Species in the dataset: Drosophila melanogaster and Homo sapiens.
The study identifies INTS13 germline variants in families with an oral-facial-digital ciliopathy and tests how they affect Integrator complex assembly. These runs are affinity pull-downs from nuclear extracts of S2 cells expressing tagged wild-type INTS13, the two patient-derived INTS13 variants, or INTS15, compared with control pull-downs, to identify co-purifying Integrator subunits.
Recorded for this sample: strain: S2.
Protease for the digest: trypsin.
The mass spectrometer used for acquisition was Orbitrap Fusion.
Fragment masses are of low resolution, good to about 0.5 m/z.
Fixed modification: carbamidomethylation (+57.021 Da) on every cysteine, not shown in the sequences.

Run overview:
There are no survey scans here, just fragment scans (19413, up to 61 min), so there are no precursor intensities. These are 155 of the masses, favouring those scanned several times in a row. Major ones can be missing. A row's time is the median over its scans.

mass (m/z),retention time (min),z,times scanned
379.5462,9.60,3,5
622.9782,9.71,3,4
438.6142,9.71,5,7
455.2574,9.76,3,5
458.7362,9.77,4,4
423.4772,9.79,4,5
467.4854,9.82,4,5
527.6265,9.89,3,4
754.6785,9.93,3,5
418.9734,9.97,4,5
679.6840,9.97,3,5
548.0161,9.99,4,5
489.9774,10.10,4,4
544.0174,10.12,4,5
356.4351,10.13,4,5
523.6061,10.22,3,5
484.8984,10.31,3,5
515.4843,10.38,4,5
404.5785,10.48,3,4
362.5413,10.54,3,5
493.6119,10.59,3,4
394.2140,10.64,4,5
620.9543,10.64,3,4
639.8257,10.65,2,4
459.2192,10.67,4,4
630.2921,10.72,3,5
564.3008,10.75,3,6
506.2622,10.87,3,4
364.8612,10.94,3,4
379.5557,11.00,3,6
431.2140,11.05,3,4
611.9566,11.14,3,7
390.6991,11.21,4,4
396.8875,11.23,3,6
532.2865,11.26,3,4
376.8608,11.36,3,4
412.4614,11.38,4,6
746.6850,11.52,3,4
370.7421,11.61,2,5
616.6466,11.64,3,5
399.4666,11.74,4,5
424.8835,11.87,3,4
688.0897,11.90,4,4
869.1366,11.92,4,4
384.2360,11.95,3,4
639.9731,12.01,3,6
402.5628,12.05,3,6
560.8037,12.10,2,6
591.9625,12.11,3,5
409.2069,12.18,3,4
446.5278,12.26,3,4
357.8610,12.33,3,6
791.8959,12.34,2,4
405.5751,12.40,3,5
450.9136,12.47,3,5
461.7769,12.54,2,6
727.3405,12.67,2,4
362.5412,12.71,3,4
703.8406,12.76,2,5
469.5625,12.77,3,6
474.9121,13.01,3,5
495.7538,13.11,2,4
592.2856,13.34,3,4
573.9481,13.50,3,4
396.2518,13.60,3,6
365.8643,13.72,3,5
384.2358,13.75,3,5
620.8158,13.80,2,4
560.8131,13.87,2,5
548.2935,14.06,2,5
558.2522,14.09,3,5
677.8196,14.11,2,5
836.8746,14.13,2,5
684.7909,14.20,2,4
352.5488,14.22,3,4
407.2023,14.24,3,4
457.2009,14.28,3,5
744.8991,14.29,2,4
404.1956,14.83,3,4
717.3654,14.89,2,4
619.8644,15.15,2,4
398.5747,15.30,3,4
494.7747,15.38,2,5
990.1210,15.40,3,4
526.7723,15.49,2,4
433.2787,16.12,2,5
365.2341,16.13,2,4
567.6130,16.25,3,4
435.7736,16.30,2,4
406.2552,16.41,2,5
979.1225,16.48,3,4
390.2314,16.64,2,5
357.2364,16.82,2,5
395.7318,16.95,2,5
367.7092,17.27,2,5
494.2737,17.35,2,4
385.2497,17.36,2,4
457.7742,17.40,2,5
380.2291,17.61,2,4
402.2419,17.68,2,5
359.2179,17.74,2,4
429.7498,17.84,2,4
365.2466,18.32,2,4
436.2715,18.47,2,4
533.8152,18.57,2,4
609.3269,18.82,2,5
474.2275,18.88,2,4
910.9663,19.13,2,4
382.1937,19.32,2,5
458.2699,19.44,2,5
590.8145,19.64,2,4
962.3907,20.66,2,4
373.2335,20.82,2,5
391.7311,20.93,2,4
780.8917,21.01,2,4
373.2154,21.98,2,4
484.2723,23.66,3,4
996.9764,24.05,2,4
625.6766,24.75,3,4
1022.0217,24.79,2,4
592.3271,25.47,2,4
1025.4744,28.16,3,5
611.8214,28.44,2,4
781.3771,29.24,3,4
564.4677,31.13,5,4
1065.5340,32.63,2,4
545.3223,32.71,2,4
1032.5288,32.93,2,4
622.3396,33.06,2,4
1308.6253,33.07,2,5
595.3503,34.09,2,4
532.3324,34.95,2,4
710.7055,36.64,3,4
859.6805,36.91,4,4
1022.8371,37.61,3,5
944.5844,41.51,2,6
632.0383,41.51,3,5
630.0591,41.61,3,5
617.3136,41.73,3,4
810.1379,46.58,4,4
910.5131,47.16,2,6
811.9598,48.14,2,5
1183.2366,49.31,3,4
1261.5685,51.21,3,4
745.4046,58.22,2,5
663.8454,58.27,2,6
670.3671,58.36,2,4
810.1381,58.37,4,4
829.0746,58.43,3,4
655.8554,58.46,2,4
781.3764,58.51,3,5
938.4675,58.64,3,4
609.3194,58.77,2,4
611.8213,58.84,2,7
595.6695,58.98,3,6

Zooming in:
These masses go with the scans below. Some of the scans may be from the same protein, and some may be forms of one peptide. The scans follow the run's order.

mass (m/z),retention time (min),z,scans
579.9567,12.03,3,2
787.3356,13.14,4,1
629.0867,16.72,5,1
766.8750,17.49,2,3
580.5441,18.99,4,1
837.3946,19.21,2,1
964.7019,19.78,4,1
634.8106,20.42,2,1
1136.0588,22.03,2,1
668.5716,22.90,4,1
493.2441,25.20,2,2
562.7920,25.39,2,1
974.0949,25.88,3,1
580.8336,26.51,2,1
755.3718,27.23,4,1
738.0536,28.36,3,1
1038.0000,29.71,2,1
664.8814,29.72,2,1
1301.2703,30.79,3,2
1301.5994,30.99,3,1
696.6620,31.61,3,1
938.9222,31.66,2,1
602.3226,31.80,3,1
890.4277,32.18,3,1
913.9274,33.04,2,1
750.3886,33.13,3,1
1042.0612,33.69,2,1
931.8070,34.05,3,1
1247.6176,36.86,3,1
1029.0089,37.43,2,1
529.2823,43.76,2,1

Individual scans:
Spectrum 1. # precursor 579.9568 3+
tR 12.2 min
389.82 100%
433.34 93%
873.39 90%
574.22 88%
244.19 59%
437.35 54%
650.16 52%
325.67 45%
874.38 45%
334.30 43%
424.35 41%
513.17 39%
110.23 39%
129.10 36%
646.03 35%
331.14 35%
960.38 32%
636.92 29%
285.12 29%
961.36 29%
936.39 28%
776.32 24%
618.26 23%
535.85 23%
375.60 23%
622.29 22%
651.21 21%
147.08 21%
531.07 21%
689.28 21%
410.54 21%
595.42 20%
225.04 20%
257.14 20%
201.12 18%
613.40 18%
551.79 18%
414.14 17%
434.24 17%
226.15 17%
Suggested sequence: HFEVHQSPSASTVSPK
Reliability: firm
Competing matches: none
Source protein: LD15904p (pzg, Q9VP57)
Peak annotations: b6++ 389.82, b7++ 433.34, y9 873.39, p-H2O+++ 574.22, y2 244.19, y9++ 437.35, b5 650.16, b5++ 325.67, y9 13C 874.38, b4 513.17, y1-H2O 129.10, y3 331.14, y10 960.38, b2 285.12, y8 776.32, y6 618.26, y11-H2O++ 535.85, a5 622.29, b5 13C 651.21, y1 147.08, y7 689.28, b11-H2O++ 595.42, b4++ or a2 257.14, y12++ 613.40, b10-H2O++ 551.79, b3 414.14

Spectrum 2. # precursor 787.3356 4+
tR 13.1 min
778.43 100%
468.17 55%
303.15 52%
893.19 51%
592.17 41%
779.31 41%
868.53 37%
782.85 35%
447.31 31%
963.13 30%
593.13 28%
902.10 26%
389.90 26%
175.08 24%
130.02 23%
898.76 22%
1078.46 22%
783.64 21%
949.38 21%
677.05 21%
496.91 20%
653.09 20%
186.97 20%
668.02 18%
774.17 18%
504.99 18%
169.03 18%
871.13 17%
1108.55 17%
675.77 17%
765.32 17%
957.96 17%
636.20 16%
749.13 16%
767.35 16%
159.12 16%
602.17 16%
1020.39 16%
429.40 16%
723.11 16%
Suggested sequence: EGATSAHLHSSGNTGGTDDEDDVDWSSDKR
Reliability: firm
Competing matches: none
Source protein: SAGA-associated factor 11 homolog (Sgf11, Q9VVR6)
Peak annotations: y6 778.43, y2 303.15, y7 893.19, y5 592.17, y6 13C 779.31, p-H2O++++ 782.85, y7++ 447.31, b20++ 963.13, y6++ 389.90, y1 175.08, y16++ or b19++ 898.76, b11 or y20++ 1078.46, y17++ 949.38, y8++ 496.91, b2 186.97, b2-H2O 169.03, b14++ 675.77, b7-H2O 636.20, b8 767.35, immonium W 159.12, b21++ 1020.39

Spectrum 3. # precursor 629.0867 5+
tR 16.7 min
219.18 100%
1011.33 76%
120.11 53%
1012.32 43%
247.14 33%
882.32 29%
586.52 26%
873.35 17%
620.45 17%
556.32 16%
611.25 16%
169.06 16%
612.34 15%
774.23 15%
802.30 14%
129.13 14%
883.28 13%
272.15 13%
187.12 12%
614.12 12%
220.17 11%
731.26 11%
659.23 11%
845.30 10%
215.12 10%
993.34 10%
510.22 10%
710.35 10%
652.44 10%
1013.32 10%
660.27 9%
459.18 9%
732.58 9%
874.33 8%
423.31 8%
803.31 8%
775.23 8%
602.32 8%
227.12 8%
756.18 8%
Suggested sequence: VDPAEEKPQWKEPESSTDNEADAEHFR
Reliability: good
Competing matches: none
Source protein: Nucleosome assembly protein NAP-1 (Nap1, Q24150)
Peak annotations: immonium F 120.11, y6 774.23, a2 187.12, y5 659.23, y7 845.30, b2 215.12, y3 459.18, y7++ 423.31, y6 13C 775.23, y10++ 602.32, y6-H2O 756.18

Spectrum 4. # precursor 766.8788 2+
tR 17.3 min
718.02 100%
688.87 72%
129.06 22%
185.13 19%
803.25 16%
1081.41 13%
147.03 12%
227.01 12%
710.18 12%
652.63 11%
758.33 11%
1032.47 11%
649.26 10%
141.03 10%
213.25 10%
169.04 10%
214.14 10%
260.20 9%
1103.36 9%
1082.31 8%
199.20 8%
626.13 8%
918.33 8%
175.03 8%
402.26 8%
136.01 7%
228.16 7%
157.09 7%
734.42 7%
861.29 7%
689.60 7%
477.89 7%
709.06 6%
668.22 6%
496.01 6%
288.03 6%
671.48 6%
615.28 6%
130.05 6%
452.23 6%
Suggested sequence: IVGCANDSSNLNLR
Reliability: firm
Competing matches: none
Source protein: G/T mismatch-specific thymine DNA glycosylase (Tdg, Q9V4D8)
Peak annotations: a2 185.13, y7 803.25, y13++ 710.18, y9 1032.47, b2 213.25, y10 1103.36, y8 918.33, y1 175.03, y1-H2O 157.09, y2 288.03, b6 615.28

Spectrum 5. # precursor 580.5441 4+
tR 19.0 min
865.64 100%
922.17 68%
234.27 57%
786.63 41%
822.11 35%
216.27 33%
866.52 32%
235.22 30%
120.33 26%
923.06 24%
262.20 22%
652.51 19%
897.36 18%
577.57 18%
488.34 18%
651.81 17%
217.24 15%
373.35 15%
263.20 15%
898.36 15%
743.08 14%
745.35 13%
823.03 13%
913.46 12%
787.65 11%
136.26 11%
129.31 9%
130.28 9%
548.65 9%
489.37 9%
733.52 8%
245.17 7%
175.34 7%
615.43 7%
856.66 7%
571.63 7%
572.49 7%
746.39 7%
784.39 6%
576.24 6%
Suggested sequence: NFSQLSASSVRPDGKPCPPFK
Reliability: firm
Competing matches: none
Source protein: Replication factor C subunit 2 (Rfc37, Q9VX15)
Peak annotations: y16++ 865.64, y17++ 922.17, a2 234.27, y14++ 786.63, y15++ 822.11, immonium F 120.33, b2 262.20, y16+++ 577.57, y4 488.34, y6++ or y3-H2O 373.35, y13++ 743.08, y6 745.35, y15+++ 548.65, b3++ 175.34, y6 13C 746.39, p-H2O++++ 576.24

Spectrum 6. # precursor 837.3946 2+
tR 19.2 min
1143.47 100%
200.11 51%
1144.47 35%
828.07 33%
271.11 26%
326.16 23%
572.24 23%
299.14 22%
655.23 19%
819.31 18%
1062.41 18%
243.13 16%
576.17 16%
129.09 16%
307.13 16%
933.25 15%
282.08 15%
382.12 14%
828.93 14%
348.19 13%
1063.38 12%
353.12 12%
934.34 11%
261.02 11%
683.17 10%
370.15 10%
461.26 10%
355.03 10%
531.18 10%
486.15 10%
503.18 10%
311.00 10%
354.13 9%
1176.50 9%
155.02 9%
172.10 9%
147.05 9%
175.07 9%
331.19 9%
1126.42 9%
Suggested sequence: AGAAMEPNINEDLSNK
Reliability: firm
Competing matches: none
Source protein: Transcription factor HNF-4 homolog (Hnf4, P49866)
Peak annotations: y10 1143.47, b3 200.11, y10 13C 1144.47, p-H2O++ 828.07, b4 271.11, y10++ 572.24, y7 819.31, a4 or y2-H2O 243.13, y5 576.17, b2 or y1-H2O 129.09, y3 348.19, y2 261.02, y4 461.26, b6 531.18, a6 503.18, a3 172.10, y1 147.05, y3-NH3 331.19, y10-NH3 1126.42

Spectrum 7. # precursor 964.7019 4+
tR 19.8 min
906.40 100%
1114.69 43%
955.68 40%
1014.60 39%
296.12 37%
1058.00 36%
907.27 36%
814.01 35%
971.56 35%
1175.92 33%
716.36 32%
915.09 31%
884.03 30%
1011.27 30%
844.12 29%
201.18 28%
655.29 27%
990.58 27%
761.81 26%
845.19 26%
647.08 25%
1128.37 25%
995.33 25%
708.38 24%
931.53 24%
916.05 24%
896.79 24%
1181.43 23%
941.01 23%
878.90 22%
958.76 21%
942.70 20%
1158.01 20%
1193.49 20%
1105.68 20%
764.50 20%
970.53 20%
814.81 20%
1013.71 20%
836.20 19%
Suggested sequence: VTLSGEAHTDPNACSSNSSQGQVLASQSHLELSEGTR as its M+1 isotope
Reliability: good
Competing matches: none
Source protein: G/T mismatch-specific thymine DNA glycosylase (Tdg, Q9V4D8)
Peak annotations: y21++ or b22++ 1114.69, b3-H2O 296.12, y20++ 1058.00, y15++ or b16++ 814.01, b18++ 915.09, b10 1011.27, b4++ or b2 201.18, b13++ 647.08, y10 1128.37, y34+++ 1181.43, b19++ 958.76, y22++ 1158.01, y14++ 764.50, y18++ 970.53

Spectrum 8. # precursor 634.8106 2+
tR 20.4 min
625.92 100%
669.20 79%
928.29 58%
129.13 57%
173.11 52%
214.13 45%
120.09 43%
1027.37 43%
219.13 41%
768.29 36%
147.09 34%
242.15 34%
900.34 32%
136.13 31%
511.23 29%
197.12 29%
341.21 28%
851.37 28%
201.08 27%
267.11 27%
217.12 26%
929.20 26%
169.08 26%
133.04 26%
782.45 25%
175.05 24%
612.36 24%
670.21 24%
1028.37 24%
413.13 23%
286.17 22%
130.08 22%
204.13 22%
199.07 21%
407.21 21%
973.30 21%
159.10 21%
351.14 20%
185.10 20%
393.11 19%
Suggested sequence: QLVCVGTCFGK
Reliability: firm
Competing matches: none
Source protein: 60S ribosome subunit biogenesis protein NIP7 homolog (anon-WO0118547.410, Q9VC28)
Peak annotations: p-H2O++ 625.92, y6 669.20, y8 928.29, y1-H2O 129.13, a2 214.13, immonium F 120.09, y9 1027.37, y7 768.29, y1 147.09, b2 242.15, b8-H2O 900.34, y4 511.23, b3 341.21, y8 13C 929.20, y5 612.36, y6 13C 670.21, y9 13C 1028.37, y2 204.13, y3 351.14

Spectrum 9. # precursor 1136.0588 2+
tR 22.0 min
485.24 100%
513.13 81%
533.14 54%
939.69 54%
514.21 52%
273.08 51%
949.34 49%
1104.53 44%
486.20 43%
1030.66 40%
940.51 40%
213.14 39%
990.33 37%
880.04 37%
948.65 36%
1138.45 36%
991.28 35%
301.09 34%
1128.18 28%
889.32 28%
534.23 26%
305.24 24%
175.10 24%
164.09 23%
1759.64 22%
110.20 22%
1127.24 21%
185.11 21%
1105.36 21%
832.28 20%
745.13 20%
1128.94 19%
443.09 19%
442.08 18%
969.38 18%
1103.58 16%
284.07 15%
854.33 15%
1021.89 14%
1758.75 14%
Suggested sequence: VIYHPNEDTVITGSPDMNIR
Reliability: firm
Competing matches: none
Source protein: Pre-mRNA-processing factor 19 (Prp19, Q7KLW9)
Peak annotations: b4 513.13, y4 533.14, b2 213.14, y9 990.33, y16++ 880.04, y17++ 948.65, y8 889.32, y4 13C 534.23, y1 175.10, p-H2O++ 1127.24, a2 185.11, y7 832.28, y6 745.13, y10 1103.58, y16 1758.75

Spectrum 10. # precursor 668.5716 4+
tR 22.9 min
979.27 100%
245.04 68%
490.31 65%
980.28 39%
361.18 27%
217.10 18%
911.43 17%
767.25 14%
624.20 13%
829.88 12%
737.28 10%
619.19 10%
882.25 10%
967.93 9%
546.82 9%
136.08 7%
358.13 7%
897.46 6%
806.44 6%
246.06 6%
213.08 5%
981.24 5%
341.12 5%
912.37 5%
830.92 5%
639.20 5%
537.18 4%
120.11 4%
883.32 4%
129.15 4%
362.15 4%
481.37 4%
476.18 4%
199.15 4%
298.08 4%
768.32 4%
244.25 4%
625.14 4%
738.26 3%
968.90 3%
Suggested sequence: CHEGPVTGLSLHPTGDYLLSTSSDK
Reliability: good
Competing matches: none
Source protein: Pre-mRNA-processing factor 19 (Prp19, Q7KLW9)
Peak annotations: y2-NH3 245.04, b17++ 911.43, y6 624.20, b16++ 829.88, y7 737.28, b18++ 967.93, immonium Y 136.08, y5 537.18, y1-H2O 129.15, b9++ 476.18, b2 298.08, y2-H2O 244.25, y6 13C 625.14, y7 13C 738.26

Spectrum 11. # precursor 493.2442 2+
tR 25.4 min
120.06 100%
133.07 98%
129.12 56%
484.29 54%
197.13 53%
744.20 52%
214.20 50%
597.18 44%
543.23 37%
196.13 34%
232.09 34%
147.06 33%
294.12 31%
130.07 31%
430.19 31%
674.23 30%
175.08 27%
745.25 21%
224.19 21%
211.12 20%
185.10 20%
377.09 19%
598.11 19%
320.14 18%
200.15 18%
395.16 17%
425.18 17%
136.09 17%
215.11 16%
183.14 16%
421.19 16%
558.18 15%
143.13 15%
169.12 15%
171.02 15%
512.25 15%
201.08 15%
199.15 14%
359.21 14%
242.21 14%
Suggested sequence: QIFGDMFK
Reliability: firm
Competing matches: none
Source protein: Replication factor C subunit 2 (Rfc37, Q9VX15)
Peak annotations: immonium F 120.06, y1-H2O 129.12, p-H2O++ 484.29, y6 744.20, a2 214.20, y5 597.18, b5-H2O 543.23, y1 147.06, y2 294.12, b6-H2O 674.23, y6 13C 745.25, b2-H2O 224.19, y5 13C 598.11, y3 425.18, b2 242.21

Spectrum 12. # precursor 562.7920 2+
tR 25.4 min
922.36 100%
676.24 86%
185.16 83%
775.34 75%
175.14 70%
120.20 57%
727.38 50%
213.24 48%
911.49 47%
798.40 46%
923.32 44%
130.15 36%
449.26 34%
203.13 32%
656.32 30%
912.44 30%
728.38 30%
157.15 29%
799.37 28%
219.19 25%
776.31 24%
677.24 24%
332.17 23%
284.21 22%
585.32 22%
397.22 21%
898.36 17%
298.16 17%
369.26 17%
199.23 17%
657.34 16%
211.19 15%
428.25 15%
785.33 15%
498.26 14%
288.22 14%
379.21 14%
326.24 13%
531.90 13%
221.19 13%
Suggested sequence: TTFVDCLIR
Reliability: firm
Competing matches: none
Source protein: 116 kDa U5 small nuclear ribonucleoprotein component (Dmel\CG4849, Q9VAX8)
Peak annotations: y7 922.36, y5 676.24, b2-H2O 185.16, y6 775.34, y1 175.14, immonium F 120.20, y7 13C 923.32, b4 449.26, b2 203.13, y1-H2O 157.15, y6 13C 776.31, y5 13C 677.24, b3-H2O 332.17, y2 288.22, y6-H2O++ 379.21

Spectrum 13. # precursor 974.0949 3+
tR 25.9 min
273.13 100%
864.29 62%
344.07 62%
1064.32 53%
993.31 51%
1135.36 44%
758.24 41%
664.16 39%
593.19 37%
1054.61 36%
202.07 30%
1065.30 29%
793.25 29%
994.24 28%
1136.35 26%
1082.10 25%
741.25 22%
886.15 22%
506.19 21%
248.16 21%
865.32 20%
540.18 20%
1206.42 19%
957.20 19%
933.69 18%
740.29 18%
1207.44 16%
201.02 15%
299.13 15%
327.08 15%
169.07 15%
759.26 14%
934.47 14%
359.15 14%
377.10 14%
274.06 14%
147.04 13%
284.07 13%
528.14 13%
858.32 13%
Suggested sequence: SNAAPVSMPSLDDDNEAAAAEAEASEETK
Reliability: firm
Competing matches: none
Source protein: LD15904p (pzg, Q9VP57)
Peak annotations: b3 273.13, y8 864.29, b4 344.07, y10 or b22++ 1064.32, y9 993.31, y11 1135.36, b8 758.24, y6 664.16, y5 593.19, b2 202.07, y7 793.25, y9 13C 994.24, y11 13C 1136.35, y21++ 1082.10, b8-NH3 741.25, y4 506.19, y2 248.16, y8 13C 865.32, b6 540.18, y12 1206.42, y18++ 933.69, b8-H2O 740.29, y12 13C 1207.44, b4-NH3 327.08, b8 13C 759.26, y3-H2O 359.15, y3 377.10, y1 147.04, b11++ 528.14, b17++ 858.32

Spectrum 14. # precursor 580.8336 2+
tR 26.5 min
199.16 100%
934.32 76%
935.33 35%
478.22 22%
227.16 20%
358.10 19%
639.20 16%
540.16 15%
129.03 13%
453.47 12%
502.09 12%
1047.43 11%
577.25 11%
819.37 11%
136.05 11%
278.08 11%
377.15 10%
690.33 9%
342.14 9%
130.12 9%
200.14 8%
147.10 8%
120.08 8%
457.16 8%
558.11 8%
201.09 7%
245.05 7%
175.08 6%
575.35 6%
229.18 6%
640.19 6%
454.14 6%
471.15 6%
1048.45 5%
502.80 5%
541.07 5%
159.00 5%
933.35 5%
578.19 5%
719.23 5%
Suggested sequence: IIDELVTVMK
Reliability: firm
Competing matches: none
Source protein: Transcription factor HNF-4 homolog (Hnf4, P49866)
Peak annotations: a2 199.16, y8 934.32, y8 13C 935.33, y4 478.22, b2 227.16, y1-H2O 129.03, y9 1047.43, y5 577.25, y7 819.37, y2 278.08, y3 377.15, y6 690.33, b3 342.14, y1 147.10, b4-NH3 454.14, b4 471.15, y9 13C 1048.45, y5 13C 578.19

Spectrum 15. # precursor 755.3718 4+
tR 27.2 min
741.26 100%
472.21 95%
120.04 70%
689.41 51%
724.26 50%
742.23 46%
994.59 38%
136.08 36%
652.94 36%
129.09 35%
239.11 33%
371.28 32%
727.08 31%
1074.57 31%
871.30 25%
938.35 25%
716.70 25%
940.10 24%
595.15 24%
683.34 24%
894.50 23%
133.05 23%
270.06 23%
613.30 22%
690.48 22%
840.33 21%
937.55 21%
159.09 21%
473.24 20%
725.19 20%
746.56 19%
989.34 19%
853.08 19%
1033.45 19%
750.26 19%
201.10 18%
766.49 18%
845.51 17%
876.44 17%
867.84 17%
Suggested sequence: THTQGQAFCLSVFHHWQIVPGDPLDK
Reliability: good
Competing matches: none
Source protein: 116 kDa U5 small nuclear ribonucleoprotein component (Dmel\CG4849, Q9VAX8)
Peak annotations: y7 741.26, y4 472.21, immonium F 120.04, b17+++ 689.41, b7 724.26, y7 13C 742.23, y17++ 994.59, y1-H2O 129.09, b2 239.11, y7++ 371.28, b18+++ 727.08, y18++ 1074.57, b8 871.30, y16++ 938.35, y18+++ 716.70, y15++ 894.50, y8 840.33, immonium W 159.09, y4 13C 473.24, b7 13C 725.19, b17++ 1033.45, b15++ 876.44, b15-NH3++ or b15-H2O++ 867.84

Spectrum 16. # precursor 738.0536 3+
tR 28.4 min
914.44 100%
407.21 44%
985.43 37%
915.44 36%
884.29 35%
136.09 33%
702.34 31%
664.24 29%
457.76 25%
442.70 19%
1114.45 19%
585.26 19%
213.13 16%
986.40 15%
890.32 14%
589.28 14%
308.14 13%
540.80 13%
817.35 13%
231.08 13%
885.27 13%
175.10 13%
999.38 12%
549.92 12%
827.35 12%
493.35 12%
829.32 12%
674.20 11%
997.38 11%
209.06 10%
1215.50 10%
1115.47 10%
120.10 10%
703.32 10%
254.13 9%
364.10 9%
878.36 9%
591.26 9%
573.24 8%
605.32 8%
Suggested sequence: HAVVPCYGLTEAPDISTIIR
Reliability: firm
Competing matches: none
Source protein: RNA helicase (fs(1)Yb, A0A075BHV8)
Peak annotations: y8 914.44, b4 407.21, y9 985.43, y8 13C 915.44, b8 884.29, immonium Y 136.09, y6 702.34, b6 664.24, y8++ 457.76, b8++ 442.70, y10 1114.45, y9 13C 986.40, y5 589.28, b3 308.14, b10-H2O++ 540.80, y7 817.35, b8 13C 885.27, y1 175.10, b10++ 549.92, b7 827.35, y9++ 493.35, b9 997.38, b2 209.06, y11 1215.50, y10 13C 1115.47, y6 13C 703.32, b11-H2O++ 605.32

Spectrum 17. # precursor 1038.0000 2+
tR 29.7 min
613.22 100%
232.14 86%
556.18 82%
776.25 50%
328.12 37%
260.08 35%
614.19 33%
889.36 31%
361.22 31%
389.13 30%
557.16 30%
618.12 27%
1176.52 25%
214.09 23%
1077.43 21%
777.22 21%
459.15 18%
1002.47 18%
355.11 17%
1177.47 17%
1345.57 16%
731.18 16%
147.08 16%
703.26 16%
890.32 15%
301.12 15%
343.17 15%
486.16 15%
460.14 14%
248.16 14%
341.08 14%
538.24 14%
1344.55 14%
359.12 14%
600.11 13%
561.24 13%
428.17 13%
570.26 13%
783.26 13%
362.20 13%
Suggested sequence: CVEGGDLPNMLLYGPPGTGK
Reliability: firm
Competing matches: none
Source protein: Replication factor C subunit 2 (Rfc37, Q9VX15)
Peak annotations: y7 613.22, a2 232.14, y6 556.18, y8 776.25, b2 260.08, y7 13C 614.19, y9 889.36, a3 361.22, b3 389.13, y6 13C 557.16, b6 618.12, y8 13C 777.22, y5 459.15, y10 1002.47, b7 731.18, y1 147.08, a7 703.26, y9 13C 890.32, y6-H2O 538.24, y13 1344.55, b6-H2O 600.11, b4-H2O 428.17

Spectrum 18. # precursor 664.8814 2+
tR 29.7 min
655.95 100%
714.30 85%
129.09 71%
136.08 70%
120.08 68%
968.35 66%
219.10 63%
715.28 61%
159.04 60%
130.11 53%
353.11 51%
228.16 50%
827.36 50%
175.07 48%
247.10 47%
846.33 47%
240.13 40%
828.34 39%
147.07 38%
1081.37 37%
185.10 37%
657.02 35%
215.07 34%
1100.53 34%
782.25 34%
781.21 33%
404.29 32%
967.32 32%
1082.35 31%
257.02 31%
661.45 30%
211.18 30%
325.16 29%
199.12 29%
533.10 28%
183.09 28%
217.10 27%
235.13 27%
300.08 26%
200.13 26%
Suggested sequence: QQLLTLVEWAK
Reliability: firm
Competing matches: none
Source protein: Transcription factor HNF-4 homolog (Hnf4, P49866)
Peak annotations: p-H2O++ 655.95, y1-H2O 129.09, immonium W 159.04, b3-NH3 353.11, y7 846.33, b2-NH3 240.13, y1 147.07, y3 404.29, b2 257.02, y4 533.10

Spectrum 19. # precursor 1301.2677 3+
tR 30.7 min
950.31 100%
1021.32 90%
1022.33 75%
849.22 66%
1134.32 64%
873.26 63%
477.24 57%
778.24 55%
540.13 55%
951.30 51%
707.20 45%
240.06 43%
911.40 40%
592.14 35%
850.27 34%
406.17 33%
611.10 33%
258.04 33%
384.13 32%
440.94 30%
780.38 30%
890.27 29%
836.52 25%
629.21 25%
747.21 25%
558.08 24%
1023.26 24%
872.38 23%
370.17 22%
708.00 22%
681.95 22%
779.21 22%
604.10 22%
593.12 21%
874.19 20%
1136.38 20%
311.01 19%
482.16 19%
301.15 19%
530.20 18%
Suggested sequence: EQSNVANFPGHTGPISAISFSENGYYLATAADDACVK
Reliability: good
Competing matches: none
Source protein: Pre-mRNA-processing factor 19 (Prp19, Q7KLW9)
Peak annotations: y9 950.31, y10 1021.32, y8 849.22, y11 1134.32, b8-NH3 873.26, y4 477.24, y7 778.24, b5-H2O 540.13, y9 13C 951.30, y6 707.20, b18++ 911.40, y5 592.14, y8 13C 850.27, y3 406.17, b2 258.04, b8 890.27, b6 629.21, b5 558.08, b8-H2O 872.38, y7 13C 779.21, b8-NH3 13C 874.19, b22++ 1136.38, a5 530.20

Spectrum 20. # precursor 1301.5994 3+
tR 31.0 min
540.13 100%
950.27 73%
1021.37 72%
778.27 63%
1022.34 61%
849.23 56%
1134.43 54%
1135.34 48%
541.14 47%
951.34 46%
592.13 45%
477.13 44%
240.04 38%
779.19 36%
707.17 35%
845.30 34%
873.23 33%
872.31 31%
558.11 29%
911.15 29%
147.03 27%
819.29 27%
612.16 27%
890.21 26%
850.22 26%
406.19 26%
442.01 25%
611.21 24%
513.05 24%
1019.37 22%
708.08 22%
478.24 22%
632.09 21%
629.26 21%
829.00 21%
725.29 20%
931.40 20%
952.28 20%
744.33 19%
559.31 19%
Against scan 19, this peptide measures about 1.00 Da heavier. Shared peaks include that scan's y4, y5, y6, y7, y8, y9, y10 and y11.
Suggested sequence: EQSNVANFPGHTGPISAISFSEN[Deamidated]GYYLATAADDACVK
Reliability: fair
Competing matches: none
Source protein: Pre-mRNA-processing factor 19 (Prp19, Q7KLW9), if the peptide is right
Peak annotations: b5-H2O 540.13, y9 950.27, y10 1021.37, y7 778.27, y8 849.23, y11 1134.43, y11 13C 1135.34, b5-H2O 13C 541.14, y9 13C 951.34, y5 592.13, y4 477.13, y7 13C 779.19, y6 707.17, b8-NH3 873.23, b8-H2O 872.31, b5 558.11, b18++ 911.15, y1 147.03, b16++ 819.29, b6-NH3 612.16, b8 890.21, y8 13C 850.22, y3 406.19, b4-NH3 442.01, b6-H2O 611.21, b20-NH3++ or b20-H2O++ 1019.37, b6 629.26, b7-H2O 725.29

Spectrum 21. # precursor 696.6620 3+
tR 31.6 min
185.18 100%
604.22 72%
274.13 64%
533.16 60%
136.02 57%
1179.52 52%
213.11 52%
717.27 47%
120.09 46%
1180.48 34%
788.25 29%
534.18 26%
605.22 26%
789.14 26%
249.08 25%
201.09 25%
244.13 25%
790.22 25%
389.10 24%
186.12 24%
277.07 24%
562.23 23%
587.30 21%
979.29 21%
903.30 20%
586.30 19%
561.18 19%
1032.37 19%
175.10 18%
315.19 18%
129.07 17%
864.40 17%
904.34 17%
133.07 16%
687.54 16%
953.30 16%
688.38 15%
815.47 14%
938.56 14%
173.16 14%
Suggested sequence: DLCFDQSGTYLAIAGSDVR
Reliability: good
Competing matches: none
Source protein: Pre-mRNA-processing factor 19 (Prp19, Q7KLW9)
Peak annotations: y6 604.22, y2 274.13, y5 533.16, immonium Y 136.02, y7 717.27, immonium F 120.09, y8 788.25, y5 13C 534.18, y6 13C 605.22, a2 201.09, y3 389.10, y1 175.10

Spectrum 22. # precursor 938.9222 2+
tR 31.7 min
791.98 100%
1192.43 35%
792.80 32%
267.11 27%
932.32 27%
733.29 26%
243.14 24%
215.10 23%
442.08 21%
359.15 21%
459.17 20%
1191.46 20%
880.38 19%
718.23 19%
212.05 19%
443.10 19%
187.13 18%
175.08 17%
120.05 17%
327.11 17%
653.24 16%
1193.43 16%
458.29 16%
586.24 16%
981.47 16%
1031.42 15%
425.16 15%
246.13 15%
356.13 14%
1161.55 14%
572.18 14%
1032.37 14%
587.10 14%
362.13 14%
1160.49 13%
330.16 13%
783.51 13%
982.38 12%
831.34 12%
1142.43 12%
Suggested sequence: MYPNDDCTFFQVLAR
Reliability: firm
Competing matches: none
Source protein: 116 kDa U5 small nuclear ribonucleoprotein component (Dmel\CG4849, Q9VAX8)
Peak annotations: y13++ 791.98, a2 267.11, y6 733.29, y3 359.15, y7 880.38, b6-H2O 718.23, y1 175.08, immonium F 120.05, y4 458.29, y5 586.24, y8 981.47, y2 246.13, y8 13C 982.38

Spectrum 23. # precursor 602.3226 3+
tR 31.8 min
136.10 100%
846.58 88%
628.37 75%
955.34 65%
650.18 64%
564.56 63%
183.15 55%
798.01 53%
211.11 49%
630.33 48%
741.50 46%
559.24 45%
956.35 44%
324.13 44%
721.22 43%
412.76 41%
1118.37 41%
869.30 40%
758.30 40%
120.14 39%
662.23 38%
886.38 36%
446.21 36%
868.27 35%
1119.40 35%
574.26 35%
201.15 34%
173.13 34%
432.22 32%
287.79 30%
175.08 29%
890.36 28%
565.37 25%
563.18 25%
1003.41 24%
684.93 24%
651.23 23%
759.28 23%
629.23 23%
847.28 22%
Suggested sequence: IPLLIHYSFASMWAR
Reliability: firm
Competing matches: none
Source protein: RNA helicase (fs(1)Yb, A0A075BHV8)
Peak annotations: immonium Y 136.10, y14++ 846.58, y10++ 628.37, y8 955.34, y5 650.18, y14+++ 564.56, y13++ 798.01, b2 211.11, y12++ 741.50, y8 13C 956.35, b3 324.13, y6 721.22, y9 1118.37, immonium F 120.14, y7 868.27, y9 13C 1119.40, y3 432.22, y1 175.08, y4 563.18, y11++ 684.93, y5 13C 651.23

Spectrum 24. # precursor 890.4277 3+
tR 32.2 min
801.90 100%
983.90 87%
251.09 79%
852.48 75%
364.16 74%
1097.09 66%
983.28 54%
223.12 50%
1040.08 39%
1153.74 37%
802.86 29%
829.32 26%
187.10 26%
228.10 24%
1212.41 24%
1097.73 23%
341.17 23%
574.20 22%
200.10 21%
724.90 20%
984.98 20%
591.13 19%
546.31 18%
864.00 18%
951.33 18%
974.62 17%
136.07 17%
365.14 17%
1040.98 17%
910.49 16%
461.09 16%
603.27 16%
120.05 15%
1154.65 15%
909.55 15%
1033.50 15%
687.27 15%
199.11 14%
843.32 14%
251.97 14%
Suggested sequence: SYLLNIFDTPGHVNFSDEATAAMR
Reliability: firm
Competing matches: none
Source protein: 116 kDa U5 small nuclear ribonucleoprotein component (Dmel\CG4849, Q9VAX8)
Peak annotations: y15++ 801.90, y18++ 983.90, b2 251.09, y16++ 852.48, b3 364.16, y20++ 1097.09, a2 223.12, y19++ 1040.08, y21++ 1153.74, y11 1212.41, b5-NH3 574.20, y13++ 724.90, b5 591.13, y9 951.33, immonium Y 136.07, b3 13C 365.14, y6-NH3 603.27, immonium F 120.05, b6-NH3 687.27, y16-H2O++ 843.32

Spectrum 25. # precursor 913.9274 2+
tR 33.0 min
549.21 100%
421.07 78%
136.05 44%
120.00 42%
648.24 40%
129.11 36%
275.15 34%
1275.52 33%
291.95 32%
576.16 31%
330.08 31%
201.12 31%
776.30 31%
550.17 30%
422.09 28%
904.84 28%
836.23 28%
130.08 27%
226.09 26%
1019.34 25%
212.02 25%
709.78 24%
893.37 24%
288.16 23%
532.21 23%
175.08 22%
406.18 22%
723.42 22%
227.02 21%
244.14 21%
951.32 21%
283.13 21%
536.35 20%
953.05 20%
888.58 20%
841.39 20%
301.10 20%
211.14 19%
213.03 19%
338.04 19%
Suggested sequence: MCEMPNLDIFGISTAK
Reliability: firm
Competing matches: none
Source protein: SAGA-associated factor 11 homolog (Sgf11, Q9VVR6)
Peak annotations: b3 421.07, immonium F 120.00, y12 1275.52, b2 291.95, y6 576.16, b3 13C 422.09, p-H2O++ 904.84, y8 836.23, y4 406.18, y7 723.42, y9 951.32, y3-H2O 301.10

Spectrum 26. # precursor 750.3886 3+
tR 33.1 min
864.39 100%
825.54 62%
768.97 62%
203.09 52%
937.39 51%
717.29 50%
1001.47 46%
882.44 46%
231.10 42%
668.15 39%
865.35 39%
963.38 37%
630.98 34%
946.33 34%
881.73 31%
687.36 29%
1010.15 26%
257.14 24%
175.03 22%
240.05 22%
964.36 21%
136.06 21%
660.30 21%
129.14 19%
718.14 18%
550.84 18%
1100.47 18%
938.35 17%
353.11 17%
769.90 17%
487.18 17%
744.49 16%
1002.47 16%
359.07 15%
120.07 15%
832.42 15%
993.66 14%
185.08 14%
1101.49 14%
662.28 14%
Suggested sequence: TEQQLLYLCHVFGPFLQR
Reliability: firm
Competing matches: none
Source protein: Mediator of RNA polymerase II transcription subunit 23 (MED23, Q9W1X7)
Peak annotations: y7 864.39, y13++ 825.54, y12++ 768.97, a2 203.09, y6 717.29, y14++ 882.44, b2 231.10, y7 13C 865.35, y8 963.38, y10++ 630.98, y15++ 946.33, y11++ 687.36, y16++ 1010.15, y1 175.03, y8 13C 964.36, immonium Y 136.06, y5 660.30, y6 13C 718.14, y9++ or y13+++ 550.84, y9 1100.47, b4 487.18, p-H2O+++ 744.49, b3 359.07, immonium F 120.07, y9 13C 1101.49

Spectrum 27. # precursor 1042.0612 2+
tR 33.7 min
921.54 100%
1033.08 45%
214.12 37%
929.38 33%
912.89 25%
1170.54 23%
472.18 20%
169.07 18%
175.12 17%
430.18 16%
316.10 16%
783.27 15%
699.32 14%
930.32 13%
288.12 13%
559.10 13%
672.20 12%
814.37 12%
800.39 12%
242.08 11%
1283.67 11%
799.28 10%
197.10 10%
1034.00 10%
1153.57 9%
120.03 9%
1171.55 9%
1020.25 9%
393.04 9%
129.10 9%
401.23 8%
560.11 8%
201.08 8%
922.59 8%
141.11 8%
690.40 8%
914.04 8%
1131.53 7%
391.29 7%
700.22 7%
Suggested sequence: QIPAFNELQLDDQVALLR
Reliability: firm
Competing matches: none
Source protein: Transcription factor HNF-4 homolog (Hnf4, P49866)
Peak annotations: y16++ 921.54, p-H2O++ 1033.08, a2 214.12, y8 929.38, y10 1170.54, y4 472.18, y1 175.12, b7-NH3 783.27, y6 699.32, y8 13C 930.32, y2 288.12, y7 814.37, b7 800.39, b2 242.08, y11 1283.67, y10-NH3 1153.57, immonium F 120.03, y10 13C 1171.55, b4-NH3 393.04, y3 401.23, y6 13C 700.22

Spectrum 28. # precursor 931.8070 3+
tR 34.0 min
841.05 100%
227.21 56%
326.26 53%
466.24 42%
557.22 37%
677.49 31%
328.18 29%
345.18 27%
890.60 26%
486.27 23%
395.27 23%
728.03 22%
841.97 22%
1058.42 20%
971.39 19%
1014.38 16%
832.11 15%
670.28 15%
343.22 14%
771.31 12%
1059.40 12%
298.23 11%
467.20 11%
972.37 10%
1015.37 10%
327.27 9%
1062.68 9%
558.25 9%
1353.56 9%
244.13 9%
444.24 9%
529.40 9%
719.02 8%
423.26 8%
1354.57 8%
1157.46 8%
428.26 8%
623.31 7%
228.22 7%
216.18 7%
Suggested sequence: [Acetyl]-ALVCALTNEVPETPVVSPHSGAVFEK
Reliability: firm
Competing matches: none
Source protein: Pre-mRNA-processing factor 19 (Prp19, Q7KLW9)
Peak annotations: y16++ 841.05, b2 227.21, b3 326.26, b5 557.22, y13++ 677.49, y17++ 890.60, y9++ or b4 486.27, y14++ 728.03, y10 1058.42, y9 971.39, b9 1014.38, b6 670.28, b7 771.31, y10 13C 1059.40, a3 298.23, y9 13C 972.37, b9 13C 1015.37, y20++ 1062.68, b5 13C 558.25, y13 1353.56, y14-H2O++ 719.02, y3 423.26, y13 13C 1354.57, y11 1157.46

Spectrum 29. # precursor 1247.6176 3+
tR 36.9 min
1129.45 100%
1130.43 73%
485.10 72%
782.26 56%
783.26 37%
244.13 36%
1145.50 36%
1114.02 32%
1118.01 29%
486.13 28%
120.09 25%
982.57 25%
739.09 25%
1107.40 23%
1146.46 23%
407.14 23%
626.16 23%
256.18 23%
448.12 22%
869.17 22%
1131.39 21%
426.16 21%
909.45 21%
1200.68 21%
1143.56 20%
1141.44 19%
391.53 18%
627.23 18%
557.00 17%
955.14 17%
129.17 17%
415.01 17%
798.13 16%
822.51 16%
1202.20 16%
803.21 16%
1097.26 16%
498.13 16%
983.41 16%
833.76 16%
Suggested sequence: unassigned

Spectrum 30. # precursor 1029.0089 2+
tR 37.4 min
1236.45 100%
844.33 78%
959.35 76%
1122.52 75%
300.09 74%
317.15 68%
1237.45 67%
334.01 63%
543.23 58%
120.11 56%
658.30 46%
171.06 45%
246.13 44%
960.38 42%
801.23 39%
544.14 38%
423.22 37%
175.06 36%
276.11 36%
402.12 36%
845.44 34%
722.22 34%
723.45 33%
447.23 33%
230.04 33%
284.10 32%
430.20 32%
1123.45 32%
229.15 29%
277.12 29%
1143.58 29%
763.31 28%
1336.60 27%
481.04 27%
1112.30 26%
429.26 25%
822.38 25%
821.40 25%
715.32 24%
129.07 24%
Suggested sequence: IGEFFQVNYDWDLLAAR
Reliability: firm
Competing matches: none
Source protein: 116 kDa U5 small nuclear ribonucleoprotein component (Dmel\CG4849, Q9VAX8)
Peak annotations: y10 1236.45, y7 844.33, y8 959.35, y9 1122.52, b3 300.09, y3 317.15, y10 13C 1237.45, y5 543.23, immonium F 120.11, y6 658.30, b2 171.06, y2 246.13, y8 13C 960.38, y1 175.06, y7 13C 845.44, b6 722.22, b4 447.23, y4 430.20, y9 13C 1123.45, y2-NH3 229.15, b4-H2O 429.26, b7 821.40

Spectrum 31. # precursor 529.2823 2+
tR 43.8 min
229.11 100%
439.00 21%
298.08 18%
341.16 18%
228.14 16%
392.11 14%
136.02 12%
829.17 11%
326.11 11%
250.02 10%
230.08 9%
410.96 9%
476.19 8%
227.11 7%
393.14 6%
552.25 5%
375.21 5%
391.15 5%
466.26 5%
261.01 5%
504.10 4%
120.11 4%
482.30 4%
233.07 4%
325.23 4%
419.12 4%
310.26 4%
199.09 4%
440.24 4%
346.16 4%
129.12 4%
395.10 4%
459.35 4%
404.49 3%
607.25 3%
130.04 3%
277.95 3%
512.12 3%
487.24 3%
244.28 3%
Suggested sequence: [Gln->pyro-Glu]-QDVLINYPL
Reliability: firm
Competing matches: none
Source protein: 116 kDa U5 small nuclear ribonucleoprotein component (Dmel\CG4849, Q9VAX8)
Peak annotations: y2 229.11, b4 439.00, a3 298.08, y3 392.11, immonium Y 136.02, b7 829.17, b3 326.11, b2 227.11, b5 552.25, a2 199.09

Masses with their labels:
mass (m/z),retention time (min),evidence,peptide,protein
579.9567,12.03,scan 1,HFEVHQSPSASTVSPK,pzg
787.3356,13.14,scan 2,EGATSAHLHSSGNTGGTDDEDDVDWSSDKR,Sgf11
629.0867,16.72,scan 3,VDPAEEKPQWKEPESSTDNEADAEHFR,Nap1
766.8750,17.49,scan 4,IVGCANDSSNLNLR,Tdg
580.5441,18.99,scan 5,NFSQLSASSVRPDGKPCPPFK,Rfc37
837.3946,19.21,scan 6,AGAAMEPNINEDLSNK,Hnf4
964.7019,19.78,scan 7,VTLSGEAHTDPNACSSNSSQGQVLASQSHLELSEGTR as its M+1 isotope,Tdg
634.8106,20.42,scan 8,QLVCVGTCFGK,60S ribosome subunit biogenesis protein NIP7 homolog (Q9VC28)
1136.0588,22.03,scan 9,VIYHPNEDTVITGSPDMNIR,Prp19
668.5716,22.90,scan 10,CHEGPVTGLSLHPTGDYLLSTSSDK,Prp19
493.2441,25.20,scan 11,QIFGDMFK,Rfc37
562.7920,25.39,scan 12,TTFVDCLIR,116 kDa U5 small nuclear ribonucleoprotein component (Q9VAX8)
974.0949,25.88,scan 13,SNAAPVSMPSLDDDNEAAAAEAEASEETK,pzg
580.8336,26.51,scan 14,IIDELVTVMK,Hnf4
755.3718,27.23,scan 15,THTQGQAFCLSVFHHWQIVPGDPLDK,116 kDa U5 small nuclear ribonucleoprotein component (Q9VAX8)
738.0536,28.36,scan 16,HAVVPCYGLTEAPDISTIIR,fs(1)Yb
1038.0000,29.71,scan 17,CVEGGDLPNMLLYGPPGTGK,Rfc37
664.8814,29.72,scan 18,QQLLTLVEWAK,Hnf4
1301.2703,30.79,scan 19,EQSNVANFPGHTGPISAISFSENGYYLATAADDACVK,Prp19
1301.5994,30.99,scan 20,EQSNVANFPGHTGPISAISFSEN[Deamidated]GYYLATAADDACVK (uncertain),"Prp19, if the peptide is right"
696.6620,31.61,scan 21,DLCFDQSGTYLAIAGSDVR,Prp19
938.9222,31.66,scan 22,MYPNDDCTFFQVLAR,116 kDa U5 small nuclear ribonucleoprotein component (Q9VAX8)
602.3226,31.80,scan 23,IPLLIHYSFASMWAR,fs(1)Yb
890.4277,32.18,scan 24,SYLLNIFDTPGHVNFSDEATAAMR,116 kDa U5 small nuclear ribonucleoprotein component (Q9VAX8)
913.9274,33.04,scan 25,MCEMPNLDIFGISTAK,Sgf11
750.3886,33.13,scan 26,TEQQLLYLCHVFGPFLQR,MED23
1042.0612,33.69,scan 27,QIPAFNELQLDDQVALLR,Hnf4
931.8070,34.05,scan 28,[Acetyl]-ALVCALTNEVPETPVVSPHSGAVFEK,Prp19
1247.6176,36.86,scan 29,not assigned,-
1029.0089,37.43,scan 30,IGEFFQVNYDWDLLAAR,116 kDa U5 small nuclear ribonucleoprotein component (Q9VAX8)
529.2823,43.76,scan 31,[Gln->pyro-Glu]-QDVLINYPL,116 kDa U5 small nuclear ribonucleoprotein component (Q9VAX8)

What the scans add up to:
- Scans 1 and 13: 2 peptides of LD15904p (pzg, Q9VP57). These scans cover residues 433-448 and 662-690 of its 996 residues.
- Scans 2 and 25: 2 peptides of SAGA-associated factor 11 homolog (Sgf11, Q9VVR6). These scans cover residues 86-101 and 146-175 of its 196 residues.
- Scans 4 and 7: 2 peptides of G/T mismatch-specific thymine DNA glycosylase (Tdg, Q9V4D8). These scans cover residues 273-286 and 594-630 of its 1738 residues.
- Scans 5, 11 and 17: 3 peptides of Replication factor C subunit 2 (Rfc37, Q9VX15). These scans cover residues 57-76, 86-93 and 116-136 of its 353 residues.
- Scans 6, 14, 18 and 27: 4 peptides of Transcription factor HNF-4 homolog (Hnf4, P49866). These scans cover residues 252-267, 281-309 and 361-370 of its 704 residues.
- Scans 9, 10, 19, 21 and 28: 5 peptides of Pre-mRNA-processing factor 19 (Prp19, Q7KLW9). These scans cover residues 2-27, 271-290, 305-329, 381-417 and 440-458 of its 505 residues. Scan 20 may belong here too.
- Scans 12, 15, 22, 24, 30 and 31: 6 peptides of 116 kDa U5 small nuclear ribonucleoprotein component (Dmel\CG4849, Q9VAX8). These scans cover residues 145-153, 199-222, 484-498, 717-733, 892-917 and 967-975 of its 975 residues.
- Scans 16 and 23: 2 peptides of RNA helicase (fs(1)Yb, A0A075BHV8). These scans cover residues 363-382 and 704-718 of its 1046 residues.